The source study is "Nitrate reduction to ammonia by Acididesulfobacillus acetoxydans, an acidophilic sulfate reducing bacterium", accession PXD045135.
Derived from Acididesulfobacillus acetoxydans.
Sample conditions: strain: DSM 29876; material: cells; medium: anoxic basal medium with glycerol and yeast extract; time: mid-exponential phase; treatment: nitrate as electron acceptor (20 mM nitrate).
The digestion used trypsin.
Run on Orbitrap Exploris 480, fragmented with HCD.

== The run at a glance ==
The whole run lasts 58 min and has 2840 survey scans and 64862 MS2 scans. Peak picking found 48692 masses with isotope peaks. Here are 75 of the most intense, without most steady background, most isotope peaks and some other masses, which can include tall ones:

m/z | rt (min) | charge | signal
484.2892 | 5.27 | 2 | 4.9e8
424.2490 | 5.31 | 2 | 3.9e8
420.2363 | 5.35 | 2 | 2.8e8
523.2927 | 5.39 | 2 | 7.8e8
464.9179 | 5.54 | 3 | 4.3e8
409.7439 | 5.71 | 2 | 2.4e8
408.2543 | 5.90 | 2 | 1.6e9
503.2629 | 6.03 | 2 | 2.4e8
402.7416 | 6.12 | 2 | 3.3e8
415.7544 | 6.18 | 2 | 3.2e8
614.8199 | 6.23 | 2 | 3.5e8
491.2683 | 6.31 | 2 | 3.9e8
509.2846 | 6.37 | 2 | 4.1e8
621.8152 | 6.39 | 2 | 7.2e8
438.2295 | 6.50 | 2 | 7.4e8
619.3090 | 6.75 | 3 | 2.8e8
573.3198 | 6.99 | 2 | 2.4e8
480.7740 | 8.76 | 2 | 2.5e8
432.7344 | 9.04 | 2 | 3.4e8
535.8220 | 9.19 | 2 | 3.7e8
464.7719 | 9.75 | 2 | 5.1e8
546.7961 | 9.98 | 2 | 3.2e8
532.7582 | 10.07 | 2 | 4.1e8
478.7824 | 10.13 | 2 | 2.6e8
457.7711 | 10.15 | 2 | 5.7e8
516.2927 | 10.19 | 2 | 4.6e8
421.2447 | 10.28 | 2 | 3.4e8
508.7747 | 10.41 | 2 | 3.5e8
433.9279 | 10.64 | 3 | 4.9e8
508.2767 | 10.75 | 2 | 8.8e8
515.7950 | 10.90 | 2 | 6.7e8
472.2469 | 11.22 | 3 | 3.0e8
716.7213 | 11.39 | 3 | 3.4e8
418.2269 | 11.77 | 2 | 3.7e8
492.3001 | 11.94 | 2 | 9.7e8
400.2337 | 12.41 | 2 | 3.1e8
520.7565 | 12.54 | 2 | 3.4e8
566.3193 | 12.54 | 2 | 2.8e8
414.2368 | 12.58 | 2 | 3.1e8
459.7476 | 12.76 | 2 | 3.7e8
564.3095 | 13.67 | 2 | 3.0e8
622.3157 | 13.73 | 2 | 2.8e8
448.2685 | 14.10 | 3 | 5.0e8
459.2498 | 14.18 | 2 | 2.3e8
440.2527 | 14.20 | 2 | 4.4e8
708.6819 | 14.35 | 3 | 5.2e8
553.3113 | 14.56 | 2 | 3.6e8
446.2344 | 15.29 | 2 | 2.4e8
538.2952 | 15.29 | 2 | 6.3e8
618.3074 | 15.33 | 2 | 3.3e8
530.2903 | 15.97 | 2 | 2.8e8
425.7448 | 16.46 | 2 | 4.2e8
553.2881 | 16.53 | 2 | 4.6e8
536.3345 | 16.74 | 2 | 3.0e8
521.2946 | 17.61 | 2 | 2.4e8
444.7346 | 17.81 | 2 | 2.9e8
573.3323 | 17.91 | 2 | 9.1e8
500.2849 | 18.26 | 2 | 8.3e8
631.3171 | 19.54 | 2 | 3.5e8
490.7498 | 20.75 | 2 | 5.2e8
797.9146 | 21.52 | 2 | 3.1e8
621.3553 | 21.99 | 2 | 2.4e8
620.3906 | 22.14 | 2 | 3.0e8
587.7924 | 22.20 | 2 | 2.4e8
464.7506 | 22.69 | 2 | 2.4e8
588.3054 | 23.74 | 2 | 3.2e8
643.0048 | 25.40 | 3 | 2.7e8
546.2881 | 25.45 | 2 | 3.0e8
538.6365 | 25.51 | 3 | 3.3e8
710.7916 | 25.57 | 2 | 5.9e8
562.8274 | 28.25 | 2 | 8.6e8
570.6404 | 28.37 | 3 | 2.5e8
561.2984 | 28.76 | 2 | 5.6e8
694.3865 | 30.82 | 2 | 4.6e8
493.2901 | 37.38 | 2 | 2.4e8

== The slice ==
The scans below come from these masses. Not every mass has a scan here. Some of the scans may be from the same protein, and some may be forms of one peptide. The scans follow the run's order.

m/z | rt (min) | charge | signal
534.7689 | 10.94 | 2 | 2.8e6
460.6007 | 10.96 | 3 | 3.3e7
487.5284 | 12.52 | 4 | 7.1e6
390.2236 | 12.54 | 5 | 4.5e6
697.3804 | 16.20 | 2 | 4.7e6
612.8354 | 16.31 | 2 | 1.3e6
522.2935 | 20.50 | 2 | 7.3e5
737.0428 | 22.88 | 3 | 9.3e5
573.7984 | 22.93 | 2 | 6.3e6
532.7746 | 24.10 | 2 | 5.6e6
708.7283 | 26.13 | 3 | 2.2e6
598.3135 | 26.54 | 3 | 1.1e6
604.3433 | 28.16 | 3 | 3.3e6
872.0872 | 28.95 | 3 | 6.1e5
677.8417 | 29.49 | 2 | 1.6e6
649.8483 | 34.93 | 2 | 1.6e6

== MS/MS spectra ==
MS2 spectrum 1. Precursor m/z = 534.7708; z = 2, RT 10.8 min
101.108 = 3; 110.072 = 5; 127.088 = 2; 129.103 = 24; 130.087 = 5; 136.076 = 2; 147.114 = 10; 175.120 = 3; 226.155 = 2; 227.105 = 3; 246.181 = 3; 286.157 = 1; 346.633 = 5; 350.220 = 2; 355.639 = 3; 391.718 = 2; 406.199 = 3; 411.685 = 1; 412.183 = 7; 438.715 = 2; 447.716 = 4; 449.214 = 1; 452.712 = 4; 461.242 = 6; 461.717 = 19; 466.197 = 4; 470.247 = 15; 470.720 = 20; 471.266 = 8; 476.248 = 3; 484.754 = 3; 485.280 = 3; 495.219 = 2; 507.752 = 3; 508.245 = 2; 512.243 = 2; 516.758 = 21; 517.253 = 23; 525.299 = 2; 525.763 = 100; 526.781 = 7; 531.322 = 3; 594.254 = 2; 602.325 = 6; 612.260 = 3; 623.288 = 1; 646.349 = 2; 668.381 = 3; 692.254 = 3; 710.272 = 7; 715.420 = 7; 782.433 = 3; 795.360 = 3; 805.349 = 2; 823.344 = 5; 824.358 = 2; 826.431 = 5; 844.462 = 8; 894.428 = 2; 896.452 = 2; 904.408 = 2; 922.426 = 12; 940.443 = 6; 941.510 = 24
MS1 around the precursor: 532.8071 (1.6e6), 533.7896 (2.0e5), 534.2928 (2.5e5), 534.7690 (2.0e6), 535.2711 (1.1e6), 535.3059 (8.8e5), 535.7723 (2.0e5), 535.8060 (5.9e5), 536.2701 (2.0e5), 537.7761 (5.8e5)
Assigned peaks: -
Potential peptides: none found

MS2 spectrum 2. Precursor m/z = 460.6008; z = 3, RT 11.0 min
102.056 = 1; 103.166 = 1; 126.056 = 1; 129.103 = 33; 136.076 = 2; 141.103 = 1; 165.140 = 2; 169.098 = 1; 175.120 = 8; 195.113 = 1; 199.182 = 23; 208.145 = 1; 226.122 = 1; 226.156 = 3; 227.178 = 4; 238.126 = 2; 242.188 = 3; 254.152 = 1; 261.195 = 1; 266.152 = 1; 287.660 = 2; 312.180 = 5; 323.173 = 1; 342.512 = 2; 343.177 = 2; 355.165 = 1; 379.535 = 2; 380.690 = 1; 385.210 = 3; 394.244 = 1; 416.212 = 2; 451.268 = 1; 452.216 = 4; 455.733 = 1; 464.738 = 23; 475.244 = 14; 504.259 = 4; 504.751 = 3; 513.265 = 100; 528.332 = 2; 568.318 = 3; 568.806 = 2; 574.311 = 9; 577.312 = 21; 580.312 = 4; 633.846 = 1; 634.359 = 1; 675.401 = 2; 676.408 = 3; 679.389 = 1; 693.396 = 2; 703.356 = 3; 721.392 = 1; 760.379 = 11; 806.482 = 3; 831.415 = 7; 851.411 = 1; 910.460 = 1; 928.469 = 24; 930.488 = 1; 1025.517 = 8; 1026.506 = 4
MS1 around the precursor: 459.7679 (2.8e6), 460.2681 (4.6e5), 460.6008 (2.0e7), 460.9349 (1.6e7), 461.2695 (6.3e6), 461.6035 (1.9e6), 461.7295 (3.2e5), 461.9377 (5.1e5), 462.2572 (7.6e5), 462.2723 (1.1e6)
Assigned peaks:
175.120,y1
312.180,y2
475.244,y3
238.126,y3^2
574.311,y4
287.660,y4^2
703.356,y5
760.379,y6
380.690,y6^2
831.415,y7
416.212,y7^2
928.469,y8
464.738,y8^2
1025.517,y9
513.265,y9^2
342.512,y9^3
577.312,y10^2
385.210,y10^3
227.178,b2
806.482,b8
343.177,y5-H2O^2
910.460,y8-H2O
455.733,y8-H2O^2
504.259,y9-H2O^2
504.751,y9-NH3^2
199.182,a2
141.103,internal PA-CO
169.098,internal PA
195.113,internal PP
226.122,internal PAG
226.156,internal KP
242.188,internal IK
266.152,internal PPA
323.173,internal PPAG
355.165,internal PAGE
394.244,internal KPPA
452.216,internal PPAGE
102.056,immonium E
136.076,immonium Y
Potential peptides:
#1 IIKPPAGEVYHR, probability 99%

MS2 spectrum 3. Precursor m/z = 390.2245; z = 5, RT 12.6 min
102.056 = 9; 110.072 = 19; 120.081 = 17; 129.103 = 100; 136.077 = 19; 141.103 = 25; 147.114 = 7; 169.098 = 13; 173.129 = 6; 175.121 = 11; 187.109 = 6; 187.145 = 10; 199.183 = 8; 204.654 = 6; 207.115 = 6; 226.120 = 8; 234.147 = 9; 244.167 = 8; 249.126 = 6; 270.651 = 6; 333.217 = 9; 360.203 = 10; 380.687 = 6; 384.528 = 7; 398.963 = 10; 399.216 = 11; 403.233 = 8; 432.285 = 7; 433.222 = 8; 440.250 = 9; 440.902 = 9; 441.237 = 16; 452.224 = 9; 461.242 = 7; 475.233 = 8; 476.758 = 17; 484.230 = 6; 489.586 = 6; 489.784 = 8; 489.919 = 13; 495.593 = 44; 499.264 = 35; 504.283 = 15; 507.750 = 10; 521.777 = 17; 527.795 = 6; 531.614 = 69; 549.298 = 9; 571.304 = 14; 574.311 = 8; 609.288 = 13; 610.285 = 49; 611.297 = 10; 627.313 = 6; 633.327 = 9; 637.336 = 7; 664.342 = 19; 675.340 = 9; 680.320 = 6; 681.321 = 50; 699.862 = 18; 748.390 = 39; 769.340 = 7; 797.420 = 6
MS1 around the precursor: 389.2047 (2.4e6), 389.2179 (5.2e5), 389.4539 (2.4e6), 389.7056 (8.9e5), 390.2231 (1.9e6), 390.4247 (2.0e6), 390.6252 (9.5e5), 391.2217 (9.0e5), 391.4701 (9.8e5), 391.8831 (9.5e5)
Relative to scan 2, the neutral mass is about 567.31 Da heavier. Shifted by that mass, divided by the ion's charge: scan 2's y3^2 to 521.777 (y8^2 here), y4^2 to 571.304 (y9^2 here), y6^2 to 664.342 (y11^2 here), y7^2 to 699.862 (y12^2 here), y8^2 to 748.390 (y13^2 here).
Assigned peaks:
147.114,y1
244.167,y2
440.250,y7^2
521.777,y8^2
571.304,y9^2
664.342,y11^2
699.862,y12^2
748.390,y13^2
499.264,y13^3
531.614,y14^3
574.311,y15^3
129.103,y1-H2O
627.313,y10-NH3^2
199.183,a2
226.120,internal PAG
102.056,immonium E
110.072,immonium H
136.077,immonium Y
Potential peptides:
#1 IIKPPAGEVYHRVENPK, probability 99%

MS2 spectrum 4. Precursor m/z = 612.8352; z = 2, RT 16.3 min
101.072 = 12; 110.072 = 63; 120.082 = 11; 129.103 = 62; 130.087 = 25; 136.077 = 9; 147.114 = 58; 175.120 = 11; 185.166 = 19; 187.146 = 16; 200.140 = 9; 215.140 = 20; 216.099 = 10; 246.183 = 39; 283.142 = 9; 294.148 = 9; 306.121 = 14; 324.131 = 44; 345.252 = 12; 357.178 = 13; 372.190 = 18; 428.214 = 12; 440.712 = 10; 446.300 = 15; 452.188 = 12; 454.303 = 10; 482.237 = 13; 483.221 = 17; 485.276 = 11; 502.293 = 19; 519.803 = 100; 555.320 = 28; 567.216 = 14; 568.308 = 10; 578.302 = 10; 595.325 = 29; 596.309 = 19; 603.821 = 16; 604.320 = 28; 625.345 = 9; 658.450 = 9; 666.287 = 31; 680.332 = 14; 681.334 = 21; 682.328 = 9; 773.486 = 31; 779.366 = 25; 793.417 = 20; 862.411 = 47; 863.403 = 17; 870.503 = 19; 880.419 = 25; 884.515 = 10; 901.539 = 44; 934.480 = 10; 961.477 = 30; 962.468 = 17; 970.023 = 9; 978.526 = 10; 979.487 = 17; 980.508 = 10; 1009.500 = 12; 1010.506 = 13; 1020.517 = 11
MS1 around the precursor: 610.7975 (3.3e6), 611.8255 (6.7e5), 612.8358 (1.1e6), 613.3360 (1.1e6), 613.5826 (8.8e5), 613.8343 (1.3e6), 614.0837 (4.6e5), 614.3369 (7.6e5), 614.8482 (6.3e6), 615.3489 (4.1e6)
Assigned peaks:
147.114,y1
246.183,y2
345.252,y3
446.300,y4
658.450,y6
773.486,y7
901.539,y8
519.803,y9^2
555.320,y10^2
324.131,b3
452.188,b4
567.216,b5
666.287,b6
779.366,b7
880.419,b8
440.712,b8^2
979.487,b9
129.103,y1-H2O
130.087,y1-NH3
884.515,y8-NH3
306.121,b3-H2O
862.411,b8-H2O
863.403,b8-NH3
961.477,b9-H2O
962.468,b9-NH3
603.821,parent-H2O^2
604.320,parent-NH3^2
187.146,internal LT-CO
215.140,internal LT
101.072,immonium Q
110.072,immonium H
Potential peptides:
#1 DAHQDVLTVVK, probability 99%

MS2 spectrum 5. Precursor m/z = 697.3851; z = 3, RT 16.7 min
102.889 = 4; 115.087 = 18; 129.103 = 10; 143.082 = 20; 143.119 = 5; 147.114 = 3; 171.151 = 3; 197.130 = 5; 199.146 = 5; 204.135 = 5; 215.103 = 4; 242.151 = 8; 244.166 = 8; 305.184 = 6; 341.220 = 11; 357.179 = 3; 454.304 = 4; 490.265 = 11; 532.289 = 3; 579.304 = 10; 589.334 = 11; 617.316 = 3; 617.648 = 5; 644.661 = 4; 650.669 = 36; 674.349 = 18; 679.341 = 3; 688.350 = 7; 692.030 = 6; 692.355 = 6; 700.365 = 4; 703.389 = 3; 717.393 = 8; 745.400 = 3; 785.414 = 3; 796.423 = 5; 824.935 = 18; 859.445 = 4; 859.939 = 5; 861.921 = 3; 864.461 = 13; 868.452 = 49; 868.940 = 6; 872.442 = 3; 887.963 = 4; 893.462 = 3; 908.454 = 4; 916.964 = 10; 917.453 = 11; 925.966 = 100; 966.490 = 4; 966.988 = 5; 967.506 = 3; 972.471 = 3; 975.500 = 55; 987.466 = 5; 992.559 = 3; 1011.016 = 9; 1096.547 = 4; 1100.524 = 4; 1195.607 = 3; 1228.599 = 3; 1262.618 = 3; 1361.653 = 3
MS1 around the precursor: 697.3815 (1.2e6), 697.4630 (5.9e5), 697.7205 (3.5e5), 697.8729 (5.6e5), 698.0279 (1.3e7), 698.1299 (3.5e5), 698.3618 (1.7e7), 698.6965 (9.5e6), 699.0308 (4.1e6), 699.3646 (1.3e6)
Assigned peaks: -
Potential peptides: unidentified
A peptide near this m/z would explain some peaks: AAVDSGWREQKFQVGQTGK, 3+, precursor 698.03. Ions: b2 143.082, y1 147.114, y2 204.135, b3 242.151, y3 305.184, b4 357.179, y5 490.265, y6 589.334, y7 717.393, y8 864.461, y9 992.559, b11 1228.599

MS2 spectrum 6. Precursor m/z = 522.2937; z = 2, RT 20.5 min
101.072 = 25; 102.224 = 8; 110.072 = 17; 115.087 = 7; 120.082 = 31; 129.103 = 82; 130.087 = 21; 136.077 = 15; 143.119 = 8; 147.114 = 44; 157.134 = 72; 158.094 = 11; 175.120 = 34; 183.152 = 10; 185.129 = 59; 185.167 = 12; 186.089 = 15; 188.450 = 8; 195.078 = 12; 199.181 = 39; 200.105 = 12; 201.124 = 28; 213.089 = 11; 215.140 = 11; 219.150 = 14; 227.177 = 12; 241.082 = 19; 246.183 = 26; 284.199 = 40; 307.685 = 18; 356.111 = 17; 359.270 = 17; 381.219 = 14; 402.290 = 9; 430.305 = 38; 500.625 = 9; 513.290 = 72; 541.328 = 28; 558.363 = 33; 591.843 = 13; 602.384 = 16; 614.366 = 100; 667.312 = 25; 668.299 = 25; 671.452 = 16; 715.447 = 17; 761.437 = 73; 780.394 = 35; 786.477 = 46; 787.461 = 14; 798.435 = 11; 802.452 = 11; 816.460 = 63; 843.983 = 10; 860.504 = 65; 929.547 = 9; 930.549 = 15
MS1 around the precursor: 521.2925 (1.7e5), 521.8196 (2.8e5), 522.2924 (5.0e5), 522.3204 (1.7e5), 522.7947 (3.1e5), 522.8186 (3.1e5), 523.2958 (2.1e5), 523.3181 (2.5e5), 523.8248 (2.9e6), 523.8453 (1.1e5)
Assigned peaks:
147.114,y1
246.183,y2
359.270,y3
430.305,y4
558.363,y5
671.452,y6
786.477,y7
129.103,y1-H2O
130.087,y1-NH3
241.082,b2-NH3
356.111,b3-NH3
667.312,b6-H2O
668.299,b6-NH3
780.394,b7-H2O
101.072,a1
513.290,parent-H2O^2
284.199,internal ALV
Potential peptides:
#1 QEDLQALVK, probability 99%

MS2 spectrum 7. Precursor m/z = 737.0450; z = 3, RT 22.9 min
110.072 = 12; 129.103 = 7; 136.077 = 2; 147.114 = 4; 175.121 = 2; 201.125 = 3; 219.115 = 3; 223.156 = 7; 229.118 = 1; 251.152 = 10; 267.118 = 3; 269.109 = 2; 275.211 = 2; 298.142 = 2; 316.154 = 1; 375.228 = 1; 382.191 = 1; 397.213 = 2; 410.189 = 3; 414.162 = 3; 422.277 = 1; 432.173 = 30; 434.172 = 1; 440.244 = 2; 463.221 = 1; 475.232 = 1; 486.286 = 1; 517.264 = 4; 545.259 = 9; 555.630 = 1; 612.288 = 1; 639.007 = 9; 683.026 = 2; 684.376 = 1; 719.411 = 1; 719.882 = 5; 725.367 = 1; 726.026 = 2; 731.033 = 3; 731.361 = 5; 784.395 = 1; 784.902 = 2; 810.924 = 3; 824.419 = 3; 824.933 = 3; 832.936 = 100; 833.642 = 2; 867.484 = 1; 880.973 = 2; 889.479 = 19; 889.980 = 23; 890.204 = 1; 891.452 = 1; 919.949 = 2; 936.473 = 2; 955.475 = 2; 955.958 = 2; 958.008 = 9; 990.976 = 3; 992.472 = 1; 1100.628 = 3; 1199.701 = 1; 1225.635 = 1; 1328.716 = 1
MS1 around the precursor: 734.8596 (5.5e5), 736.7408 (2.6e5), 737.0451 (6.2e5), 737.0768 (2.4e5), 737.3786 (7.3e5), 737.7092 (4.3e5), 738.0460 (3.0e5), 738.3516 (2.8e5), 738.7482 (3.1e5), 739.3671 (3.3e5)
Assigned peaks:
175.121,y1
440.244,y3
725.367,y5
684.376,y11^2
719.882,y12^2
784.395,y13^2
832.936,y14^2
889.479,y15^2
958.008,y16^2
639.007,y16^3
432.173,b3
545.259,b4
824.419,y14-NH3^2
880.973,y15-NH3^2
414.162,b3-H2O
267.118,a2
517.264,a4
731.033,parent-H2O^3
731.361,parent-NH3^3
223.156,internal HL-CO
251.152,internal HL
269.109,internal MH
298.142,internal PEA
382.191,internal MHL
397.213,internal PEAV
110.072,immonium H
136.077,immonium Y
784.902,y13^2 13C
889.980,y15^2 13C
Potential peptides:
#1 YMHLPEAVITTPMREHQR, probability 99%

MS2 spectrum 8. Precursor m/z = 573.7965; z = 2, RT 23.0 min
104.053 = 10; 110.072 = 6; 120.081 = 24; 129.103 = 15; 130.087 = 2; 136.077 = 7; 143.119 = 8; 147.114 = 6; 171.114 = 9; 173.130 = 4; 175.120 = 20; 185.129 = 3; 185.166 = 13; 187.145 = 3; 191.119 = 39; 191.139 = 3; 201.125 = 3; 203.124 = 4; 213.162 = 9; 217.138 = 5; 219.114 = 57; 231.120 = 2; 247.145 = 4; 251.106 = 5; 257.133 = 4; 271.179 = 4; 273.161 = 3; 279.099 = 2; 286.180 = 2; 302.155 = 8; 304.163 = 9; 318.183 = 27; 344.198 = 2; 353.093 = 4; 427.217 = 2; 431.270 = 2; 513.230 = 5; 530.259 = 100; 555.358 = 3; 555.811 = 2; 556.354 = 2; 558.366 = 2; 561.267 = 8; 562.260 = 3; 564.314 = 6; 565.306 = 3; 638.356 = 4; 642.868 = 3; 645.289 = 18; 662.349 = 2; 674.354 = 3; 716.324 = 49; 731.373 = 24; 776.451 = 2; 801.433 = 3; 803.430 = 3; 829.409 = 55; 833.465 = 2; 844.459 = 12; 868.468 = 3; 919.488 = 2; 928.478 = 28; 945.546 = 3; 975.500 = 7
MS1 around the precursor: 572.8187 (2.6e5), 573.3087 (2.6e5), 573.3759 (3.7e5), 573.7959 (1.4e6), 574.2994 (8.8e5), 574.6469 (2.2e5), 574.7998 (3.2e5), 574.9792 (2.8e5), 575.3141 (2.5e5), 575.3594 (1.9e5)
Assigned peaks:
175.120,y1
304.163,y2
530.259,y4
645.289,y5
716.324,y6
829.409,y7
928.478,y8
219.114,b2
318.183,b3
431.270,b4
513.230,y4-NH3
191.119,a2
185.129,internal LA
185.166,internal VL-CO
213.162,internal VL
247.145,internal FV
120.081,immonium F
Potential peptides:
#1 AFVLADPEER, probability 99%

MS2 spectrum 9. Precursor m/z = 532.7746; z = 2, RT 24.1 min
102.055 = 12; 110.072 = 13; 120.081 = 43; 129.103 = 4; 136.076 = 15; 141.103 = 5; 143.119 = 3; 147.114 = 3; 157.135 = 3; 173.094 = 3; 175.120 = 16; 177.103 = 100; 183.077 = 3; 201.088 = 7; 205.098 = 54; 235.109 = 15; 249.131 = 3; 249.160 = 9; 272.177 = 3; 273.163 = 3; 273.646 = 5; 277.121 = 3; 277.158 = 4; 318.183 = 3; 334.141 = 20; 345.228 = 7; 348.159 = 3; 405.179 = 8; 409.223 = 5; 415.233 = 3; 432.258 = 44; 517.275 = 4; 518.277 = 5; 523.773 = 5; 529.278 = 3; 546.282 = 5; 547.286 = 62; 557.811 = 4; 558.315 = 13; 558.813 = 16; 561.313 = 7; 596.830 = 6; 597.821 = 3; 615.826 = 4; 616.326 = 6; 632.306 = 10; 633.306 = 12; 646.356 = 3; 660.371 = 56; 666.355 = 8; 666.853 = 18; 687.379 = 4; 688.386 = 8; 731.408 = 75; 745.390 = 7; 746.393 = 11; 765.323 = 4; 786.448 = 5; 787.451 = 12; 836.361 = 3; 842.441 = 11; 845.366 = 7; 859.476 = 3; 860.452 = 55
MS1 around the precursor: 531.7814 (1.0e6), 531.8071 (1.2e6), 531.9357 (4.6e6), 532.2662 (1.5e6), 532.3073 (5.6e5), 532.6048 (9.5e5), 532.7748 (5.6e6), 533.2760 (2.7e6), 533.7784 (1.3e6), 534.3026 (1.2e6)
Assigned peaks:
175.120,y1
345.228,y3
432.258,y4
547.286,y5
660.371,y6
731.408,y7
860.452,y8
205.098,b2
334.141,b3
405.179,b4
415.233,y4-NH3
529.278,y5-H2O
842.441,y8-H2O
177.103,a2
523.773,parent-H2O^2
173.094,internal EA-CO
183.077,internal EA-H2O
201.088,internal EA
277.121,internal FE
348.159,internal FEA
102.055,immonium E
120.081,immonium F
Potential peptides:
#1 GFEALDSGLR, probability 99%
Probably co-isolated: GFLLDASSPR, 2+, precursor 531.79. Ions: b3 318.183, y5 517.275, y6 632.306, y7 745.390

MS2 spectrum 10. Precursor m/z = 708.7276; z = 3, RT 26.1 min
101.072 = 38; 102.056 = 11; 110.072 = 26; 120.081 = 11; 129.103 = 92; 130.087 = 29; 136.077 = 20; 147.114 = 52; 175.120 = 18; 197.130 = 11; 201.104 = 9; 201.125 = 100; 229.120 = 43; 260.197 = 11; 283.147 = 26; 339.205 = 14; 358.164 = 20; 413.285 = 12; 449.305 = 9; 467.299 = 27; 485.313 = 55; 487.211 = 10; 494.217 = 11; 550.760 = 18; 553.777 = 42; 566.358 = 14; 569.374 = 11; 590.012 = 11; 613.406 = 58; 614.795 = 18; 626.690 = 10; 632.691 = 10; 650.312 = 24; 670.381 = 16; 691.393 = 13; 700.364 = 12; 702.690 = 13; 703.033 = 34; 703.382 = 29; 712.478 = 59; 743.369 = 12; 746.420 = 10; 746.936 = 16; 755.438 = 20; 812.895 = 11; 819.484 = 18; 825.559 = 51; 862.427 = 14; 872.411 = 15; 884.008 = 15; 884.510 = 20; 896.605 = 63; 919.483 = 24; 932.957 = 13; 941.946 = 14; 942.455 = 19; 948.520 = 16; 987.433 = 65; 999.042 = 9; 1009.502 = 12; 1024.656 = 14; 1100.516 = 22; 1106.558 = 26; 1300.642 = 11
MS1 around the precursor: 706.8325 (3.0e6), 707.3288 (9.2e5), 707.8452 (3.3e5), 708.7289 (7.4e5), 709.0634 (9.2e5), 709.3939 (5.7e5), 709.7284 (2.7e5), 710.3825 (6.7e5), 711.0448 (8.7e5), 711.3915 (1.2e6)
Assigned peaks:
147.114,y1
260.197,y2
485.313,y5
613.406,y6
712.478,y7
825.559,y8
413.285,y8^2
896.605,y9
1024.656,y10
569.374,y11^2
755.438,y14^2
819.484,y15^2
884.008,y16^2
948.520,y17^2
632.691,y17^3
670.381,y18^3
229.120,b2
358.164,b3
487.211,b4
743.369,b6
872.411,b7
987.433,b8
494.217,b8^2
1100.516,b9
550.760,b9^2
614.795,b10^2
650.312,b11^2
129.103,y1-H2O
130.087,y1-NH3
746.420,y14-H2O^2
746.936,y14-NH3^2
201.125,a2
339.205,internal GPAL
101.072,immonium Q
102.056,immonium E
884.510,y16^2 13C
Potential peptides:
#1 DLEEKQEDLQALVKGPALK, probability 99%

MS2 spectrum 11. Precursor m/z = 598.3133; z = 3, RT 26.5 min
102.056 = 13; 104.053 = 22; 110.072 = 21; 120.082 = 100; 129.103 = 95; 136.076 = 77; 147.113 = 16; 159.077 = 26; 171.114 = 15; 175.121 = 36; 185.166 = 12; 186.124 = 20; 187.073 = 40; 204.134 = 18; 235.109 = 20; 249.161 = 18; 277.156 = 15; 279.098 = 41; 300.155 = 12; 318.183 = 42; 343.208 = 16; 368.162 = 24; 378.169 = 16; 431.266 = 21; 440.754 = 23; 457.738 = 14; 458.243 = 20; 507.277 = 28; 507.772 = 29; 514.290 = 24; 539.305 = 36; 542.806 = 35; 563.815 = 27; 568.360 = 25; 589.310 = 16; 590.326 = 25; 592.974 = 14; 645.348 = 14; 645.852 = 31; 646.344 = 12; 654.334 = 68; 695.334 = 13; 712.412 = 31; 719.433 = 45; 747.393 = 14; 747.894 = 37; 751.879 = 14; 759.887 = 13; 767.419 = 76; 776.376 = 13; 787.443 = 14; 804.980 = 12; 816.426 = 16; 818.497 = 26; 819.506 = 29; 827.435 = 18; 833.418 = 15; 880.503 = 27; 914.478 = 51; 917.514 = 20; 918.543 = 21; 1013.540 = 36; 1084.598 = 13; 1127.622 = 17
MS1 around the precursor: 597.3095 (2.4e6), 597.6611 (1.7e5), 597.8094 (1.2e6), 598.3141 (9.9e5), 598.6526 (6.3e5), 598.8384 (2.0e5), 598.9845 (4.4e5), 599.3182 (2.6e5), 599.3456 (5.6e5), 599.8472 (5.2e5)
Assigned peaks:
175.121,y1
343.208,y3
568.360,y5
712.412,y7
827.435,y8
914.478,y9
457.738,y9^2
1013.540,y10
507.277,y10^2
563.815,y11^2
645.348,y12^2
747.393,y14^2
187.073,b2
300.155,b3
159.077,a2
318.183,internal LGF
368.162,internal GFY
102.056,immonium E
120.082,immonium F
136.076,immonium Y
Potential peptides:
#1 GELGFYIVSDGSPKPAR, probability 99%

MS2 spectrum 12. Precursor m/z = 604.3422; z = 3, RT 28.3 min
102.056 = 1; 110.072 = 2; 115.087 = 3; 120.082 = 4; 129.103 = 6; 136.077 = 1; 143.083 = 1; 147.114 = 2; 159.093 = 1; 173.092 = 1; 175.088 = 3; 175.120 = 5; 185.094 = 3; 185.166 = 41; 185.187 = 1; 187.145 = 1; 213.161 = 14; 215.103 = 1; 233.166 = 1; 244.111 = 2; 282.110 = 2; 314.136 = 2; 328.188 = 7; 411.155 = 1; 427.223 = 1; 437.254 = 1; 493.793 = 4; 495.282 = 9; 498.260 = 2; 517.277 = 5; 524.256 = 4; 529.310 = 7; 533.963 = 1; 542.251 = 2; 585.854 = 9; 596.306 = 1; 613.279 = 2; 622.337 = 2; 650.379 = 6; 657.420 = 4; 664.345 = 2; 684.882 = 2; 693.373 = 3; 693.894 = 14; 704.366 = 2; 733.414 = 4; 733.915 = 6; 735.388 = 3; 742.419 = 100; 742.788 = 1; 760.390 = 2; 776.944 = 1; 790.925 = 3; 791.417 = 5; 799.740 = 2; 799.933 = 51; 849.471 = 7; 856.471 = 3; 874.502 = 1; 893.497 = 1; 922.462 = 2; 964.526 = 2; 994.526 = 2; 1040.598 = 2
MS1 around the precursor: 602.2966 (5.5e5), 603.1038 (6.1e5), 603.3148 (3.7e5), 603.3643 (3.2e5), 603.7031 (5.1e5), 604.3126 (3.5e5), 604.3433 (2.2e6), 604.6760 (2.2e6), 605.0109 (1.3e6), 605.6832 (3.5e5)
Assigned peaks:
175.120,y1
657.420,y6
437.254,y8^2
493.793,y9^2
529.310,y10^2
585.854,y11^2
650.379,y12^2
693.894,y13^2
742.419,y14^2
495.282,y14^3
799.933,y15^2
849.471,y16^2
213.161,b2
328.188,b3
856.471,y8-NH3
1040.598,y10-NH3
684.882,y13-H2O^2
733.414,y14-H2O^2
733.915,y14-NH3^2
790.925,y15-H2O^2
791.417,y15-NH3^2
185.166,a2
185.094,internal PS
215.103,internal VD
314.136,internal PSE
427.223,internal PSEI
498.260,internal PSEIA
102.056,immonium E
Potential peptides:
#1 LVDPSEIALSEGIGVRR, probability 99%

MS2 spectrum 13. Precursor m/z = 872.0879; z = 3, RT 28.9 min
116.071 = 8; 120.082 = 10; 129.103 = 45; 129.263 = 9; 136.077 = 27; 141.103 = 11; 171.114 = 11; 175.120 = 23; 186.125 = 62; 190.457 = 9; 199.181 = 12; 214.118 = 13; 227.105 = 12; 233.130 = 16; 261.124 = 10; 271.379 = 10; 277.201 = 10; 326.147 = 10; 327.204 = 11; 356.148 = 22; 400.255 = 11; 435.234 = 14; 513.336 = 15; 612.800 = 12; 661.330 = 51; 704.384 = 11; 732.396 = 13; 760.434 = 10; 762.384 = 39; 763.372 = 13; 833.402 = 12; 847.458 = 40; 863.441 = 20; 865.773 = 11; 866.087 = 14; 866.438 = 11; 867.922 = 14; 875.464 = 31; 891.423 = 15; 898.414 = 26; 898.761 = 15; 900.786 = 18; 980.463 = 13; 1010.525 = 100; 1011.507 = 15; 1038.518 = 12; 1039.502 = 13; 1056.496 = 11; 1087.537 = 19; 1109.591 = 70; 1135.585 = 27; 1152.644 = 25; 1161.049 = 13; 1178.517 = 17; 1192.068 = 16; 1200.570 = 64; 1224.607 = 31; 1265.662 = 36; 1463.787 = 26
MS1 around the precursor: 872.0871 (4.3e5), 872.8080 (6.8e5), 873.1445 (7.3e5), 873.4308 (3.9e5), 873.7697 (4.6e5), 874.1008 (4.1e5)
Assigned peaks:
175.120,y1
435.234,y3
661.330,y5
762.384,y6
875.464,y7
1038.518,y8
1135.585,y9
1200.570,y20^2
214.118,b2
1192.068,y20-NH3^2
186.125,a2
866.087,parent-NH3^3
120.082,immonium F
136.077,immonium Y
Potential peptides:
#1 NVPSDRFMVETDSPYLTPEPYR picked at isotope +1, probability 90%

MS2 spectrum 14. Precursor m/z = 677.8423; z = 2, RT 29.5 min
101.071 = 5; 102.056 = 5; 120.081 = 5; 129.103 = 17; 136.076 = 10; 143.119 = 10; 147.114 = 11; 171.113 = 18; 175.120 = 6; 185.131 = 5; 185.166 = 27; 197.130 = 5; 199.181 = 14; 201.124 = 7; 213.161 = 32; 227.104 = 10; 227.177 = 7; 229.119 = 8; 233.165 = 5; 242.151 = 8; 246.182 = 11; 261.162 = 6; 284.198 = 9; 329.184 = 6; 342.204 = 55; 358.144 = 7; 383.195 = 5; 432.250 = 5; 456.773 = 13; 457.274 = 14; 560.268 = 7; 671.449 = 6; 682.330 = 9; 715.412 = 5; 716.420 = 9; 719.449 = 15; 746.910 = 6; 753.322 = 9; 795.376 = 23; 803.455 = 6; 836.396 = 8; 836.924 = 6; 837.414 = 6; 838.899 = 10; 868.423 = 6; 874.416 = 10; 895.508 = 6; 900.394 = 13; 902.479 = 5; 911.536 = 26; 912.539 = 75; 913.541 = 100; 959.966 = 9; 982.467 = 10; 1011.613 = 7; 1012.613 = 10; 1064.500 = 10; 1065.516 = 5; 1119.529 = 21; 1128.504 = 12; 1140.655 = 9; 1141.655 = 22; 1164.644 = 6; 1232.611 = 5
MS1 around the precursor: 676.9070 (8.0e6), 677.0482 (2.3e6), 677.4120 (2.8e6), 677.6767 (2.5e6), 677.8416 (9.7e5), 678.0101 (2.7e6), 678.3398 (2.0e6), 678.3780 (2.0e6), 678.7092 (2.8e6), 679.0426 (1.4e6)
Assigned peaks:
175.120,y1
753.322,y7
900.394,y8
1128.504,y10
227.177,b2
342.204,b3
836.396,y8-CH4SO
1064.500,y10-CH4SO
199.181,a2
102.056,immonium E
120.081,immonium F
Potential peptides:
#1 ILDLFEM(ox)SAGSR, probability 90%
Probably co-isolated: IGLASPEMIHNWSYGEVK, 3+, precursor 677.68. Ions: y1 147.114, b2 171.113, y2 246.182, b3 284.198, y4 432.250, y7 868.423, y8 982.467, y9 1119.529, y10 1232.611

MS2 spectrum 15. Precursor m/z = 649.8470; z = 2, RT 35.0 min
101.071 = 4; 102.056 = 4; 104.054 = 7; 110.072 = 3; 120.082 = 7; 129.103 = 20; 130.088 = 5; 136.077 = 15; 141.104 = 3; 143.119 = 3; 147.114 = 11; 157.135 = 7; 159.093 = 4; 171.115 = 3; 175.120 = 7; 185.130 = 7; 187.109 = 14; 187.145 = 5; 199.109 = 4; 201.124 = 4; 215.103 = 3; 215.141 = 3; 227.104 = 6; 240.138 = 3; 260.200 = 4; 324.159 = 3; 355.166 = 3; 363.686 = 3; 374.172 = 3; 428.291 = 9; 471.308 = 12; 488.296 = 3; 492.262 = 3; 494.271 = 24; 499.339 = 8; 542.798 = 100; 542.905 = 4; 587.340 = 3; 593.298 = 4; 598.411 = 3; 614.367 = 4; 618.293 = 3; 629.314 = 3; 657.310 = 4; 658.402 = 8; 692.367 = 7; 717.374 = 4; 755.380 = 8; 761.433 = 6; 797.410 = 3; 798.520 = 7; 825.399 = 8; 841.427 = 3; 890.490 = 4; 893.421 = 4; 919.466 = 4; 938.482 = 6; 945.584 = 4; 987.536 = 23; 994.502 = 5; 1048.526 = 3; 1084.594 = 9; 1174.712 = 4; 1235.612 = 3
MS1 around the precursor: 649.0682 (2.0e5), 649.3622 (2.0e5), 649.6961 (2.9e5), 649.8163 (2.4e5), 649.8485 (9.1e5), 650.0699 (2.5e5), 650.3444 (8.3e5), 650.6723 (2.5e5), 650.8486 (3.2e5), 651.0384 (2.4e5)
Assigned peaks:
147.114,y1
260.200,y2
428.291,y4
614.367,y5
761.433,y6
890.490,y7
987.536,y8
494.271,y8^2
1084.594,y9
542.798,y9^2
215.103,b2
129.103,y1-H2O
130.088,y1-NH3
187.109,a2
157.135,internal AL-CO
185.130,internal AL
199.109,internal PE-CO
227.104,internal PE
324.159,internal PPE
374.172,internal PEF
657.310,internal PPEFW
102.056,immonium E
120.082,immonium F
159.093,immonium W
Potential peptides:
#1 DVPPEFWPALK, probability 99%
Probably co-isolated: YKGLGEMNPEQLWETTMDPAKR, 4+, precursor 649.32. Ions: y1 175.120, y4 471.308, y6 717.374, b8 893.421, y8 919.466

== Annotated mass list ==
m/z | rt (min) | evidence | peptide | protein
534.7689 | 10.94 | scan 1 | unlabelled | -
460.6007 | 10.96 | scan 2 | IIKPPAGEVYHR | nuoD
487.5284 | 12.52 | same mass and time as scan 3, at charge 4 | IIKPPAGEVYHRVENPK | nuoD
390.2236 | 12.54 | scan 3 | IIKPPAGEVYHRVENPK | nuoD
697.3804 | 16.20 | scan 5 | unlabelled | -
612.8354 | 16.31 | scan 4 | DAHQDVLTVVK | Tat-linked quality control protein TatD (A0A8S0WE54)
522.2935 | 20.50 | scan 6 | QEDLQALVK | glyS
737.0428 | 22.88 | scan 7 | YMHLPEAVITTPMREHQR | glyS
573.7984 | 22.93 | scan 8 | AFVLADPEER | glyS
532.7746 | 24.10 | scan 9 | GFEALDSGLR | glyS
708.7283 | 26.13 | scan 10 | DLEEKQEDLQALVKGPALK | glyS
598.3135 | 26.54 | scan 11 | GELGFYIVSDGSPKPAR | nuoD
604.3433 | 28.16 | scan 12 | LVDPSEIALSEGIGVRR | glyS
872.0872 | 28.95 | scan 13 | NVPSDRFMVETDSPYLTPEPYR picked at isotope +1 | Tat-linked quality control protein TatD (A0A8S0WE54)
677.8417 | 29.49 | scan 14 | ILDLFEM(ox)SAGSR | nuoD
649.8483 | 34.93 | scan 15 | DVPPEFWPALK | nuoD

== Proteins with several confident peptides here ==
- Scans 2, 3, 11, 14 and 15: 5 peptides of NADH-quinone oxidoreductase subunit D (nuoD, A0A8S0X0P8). These scans cover residues 139-150, 164-174 and 292-325 of its 367 residues.
- Scans 4 and 13: 2 peptides of Tat-linked quality control protein TatD (DEACI_0506, A0A8S0WE54). These scans cover residues 131-141 and 191-212 of its 258 residues.
- Scans 6, 7, 8, 9, 10 and 12: 6 peptides of Glycine--tRNA ligase beta subunit (glyS, A0A8S0VYY1). These scans cover residues 59-77, 211-220, 267-284, 511-520 and 612-628 of its 700 residues.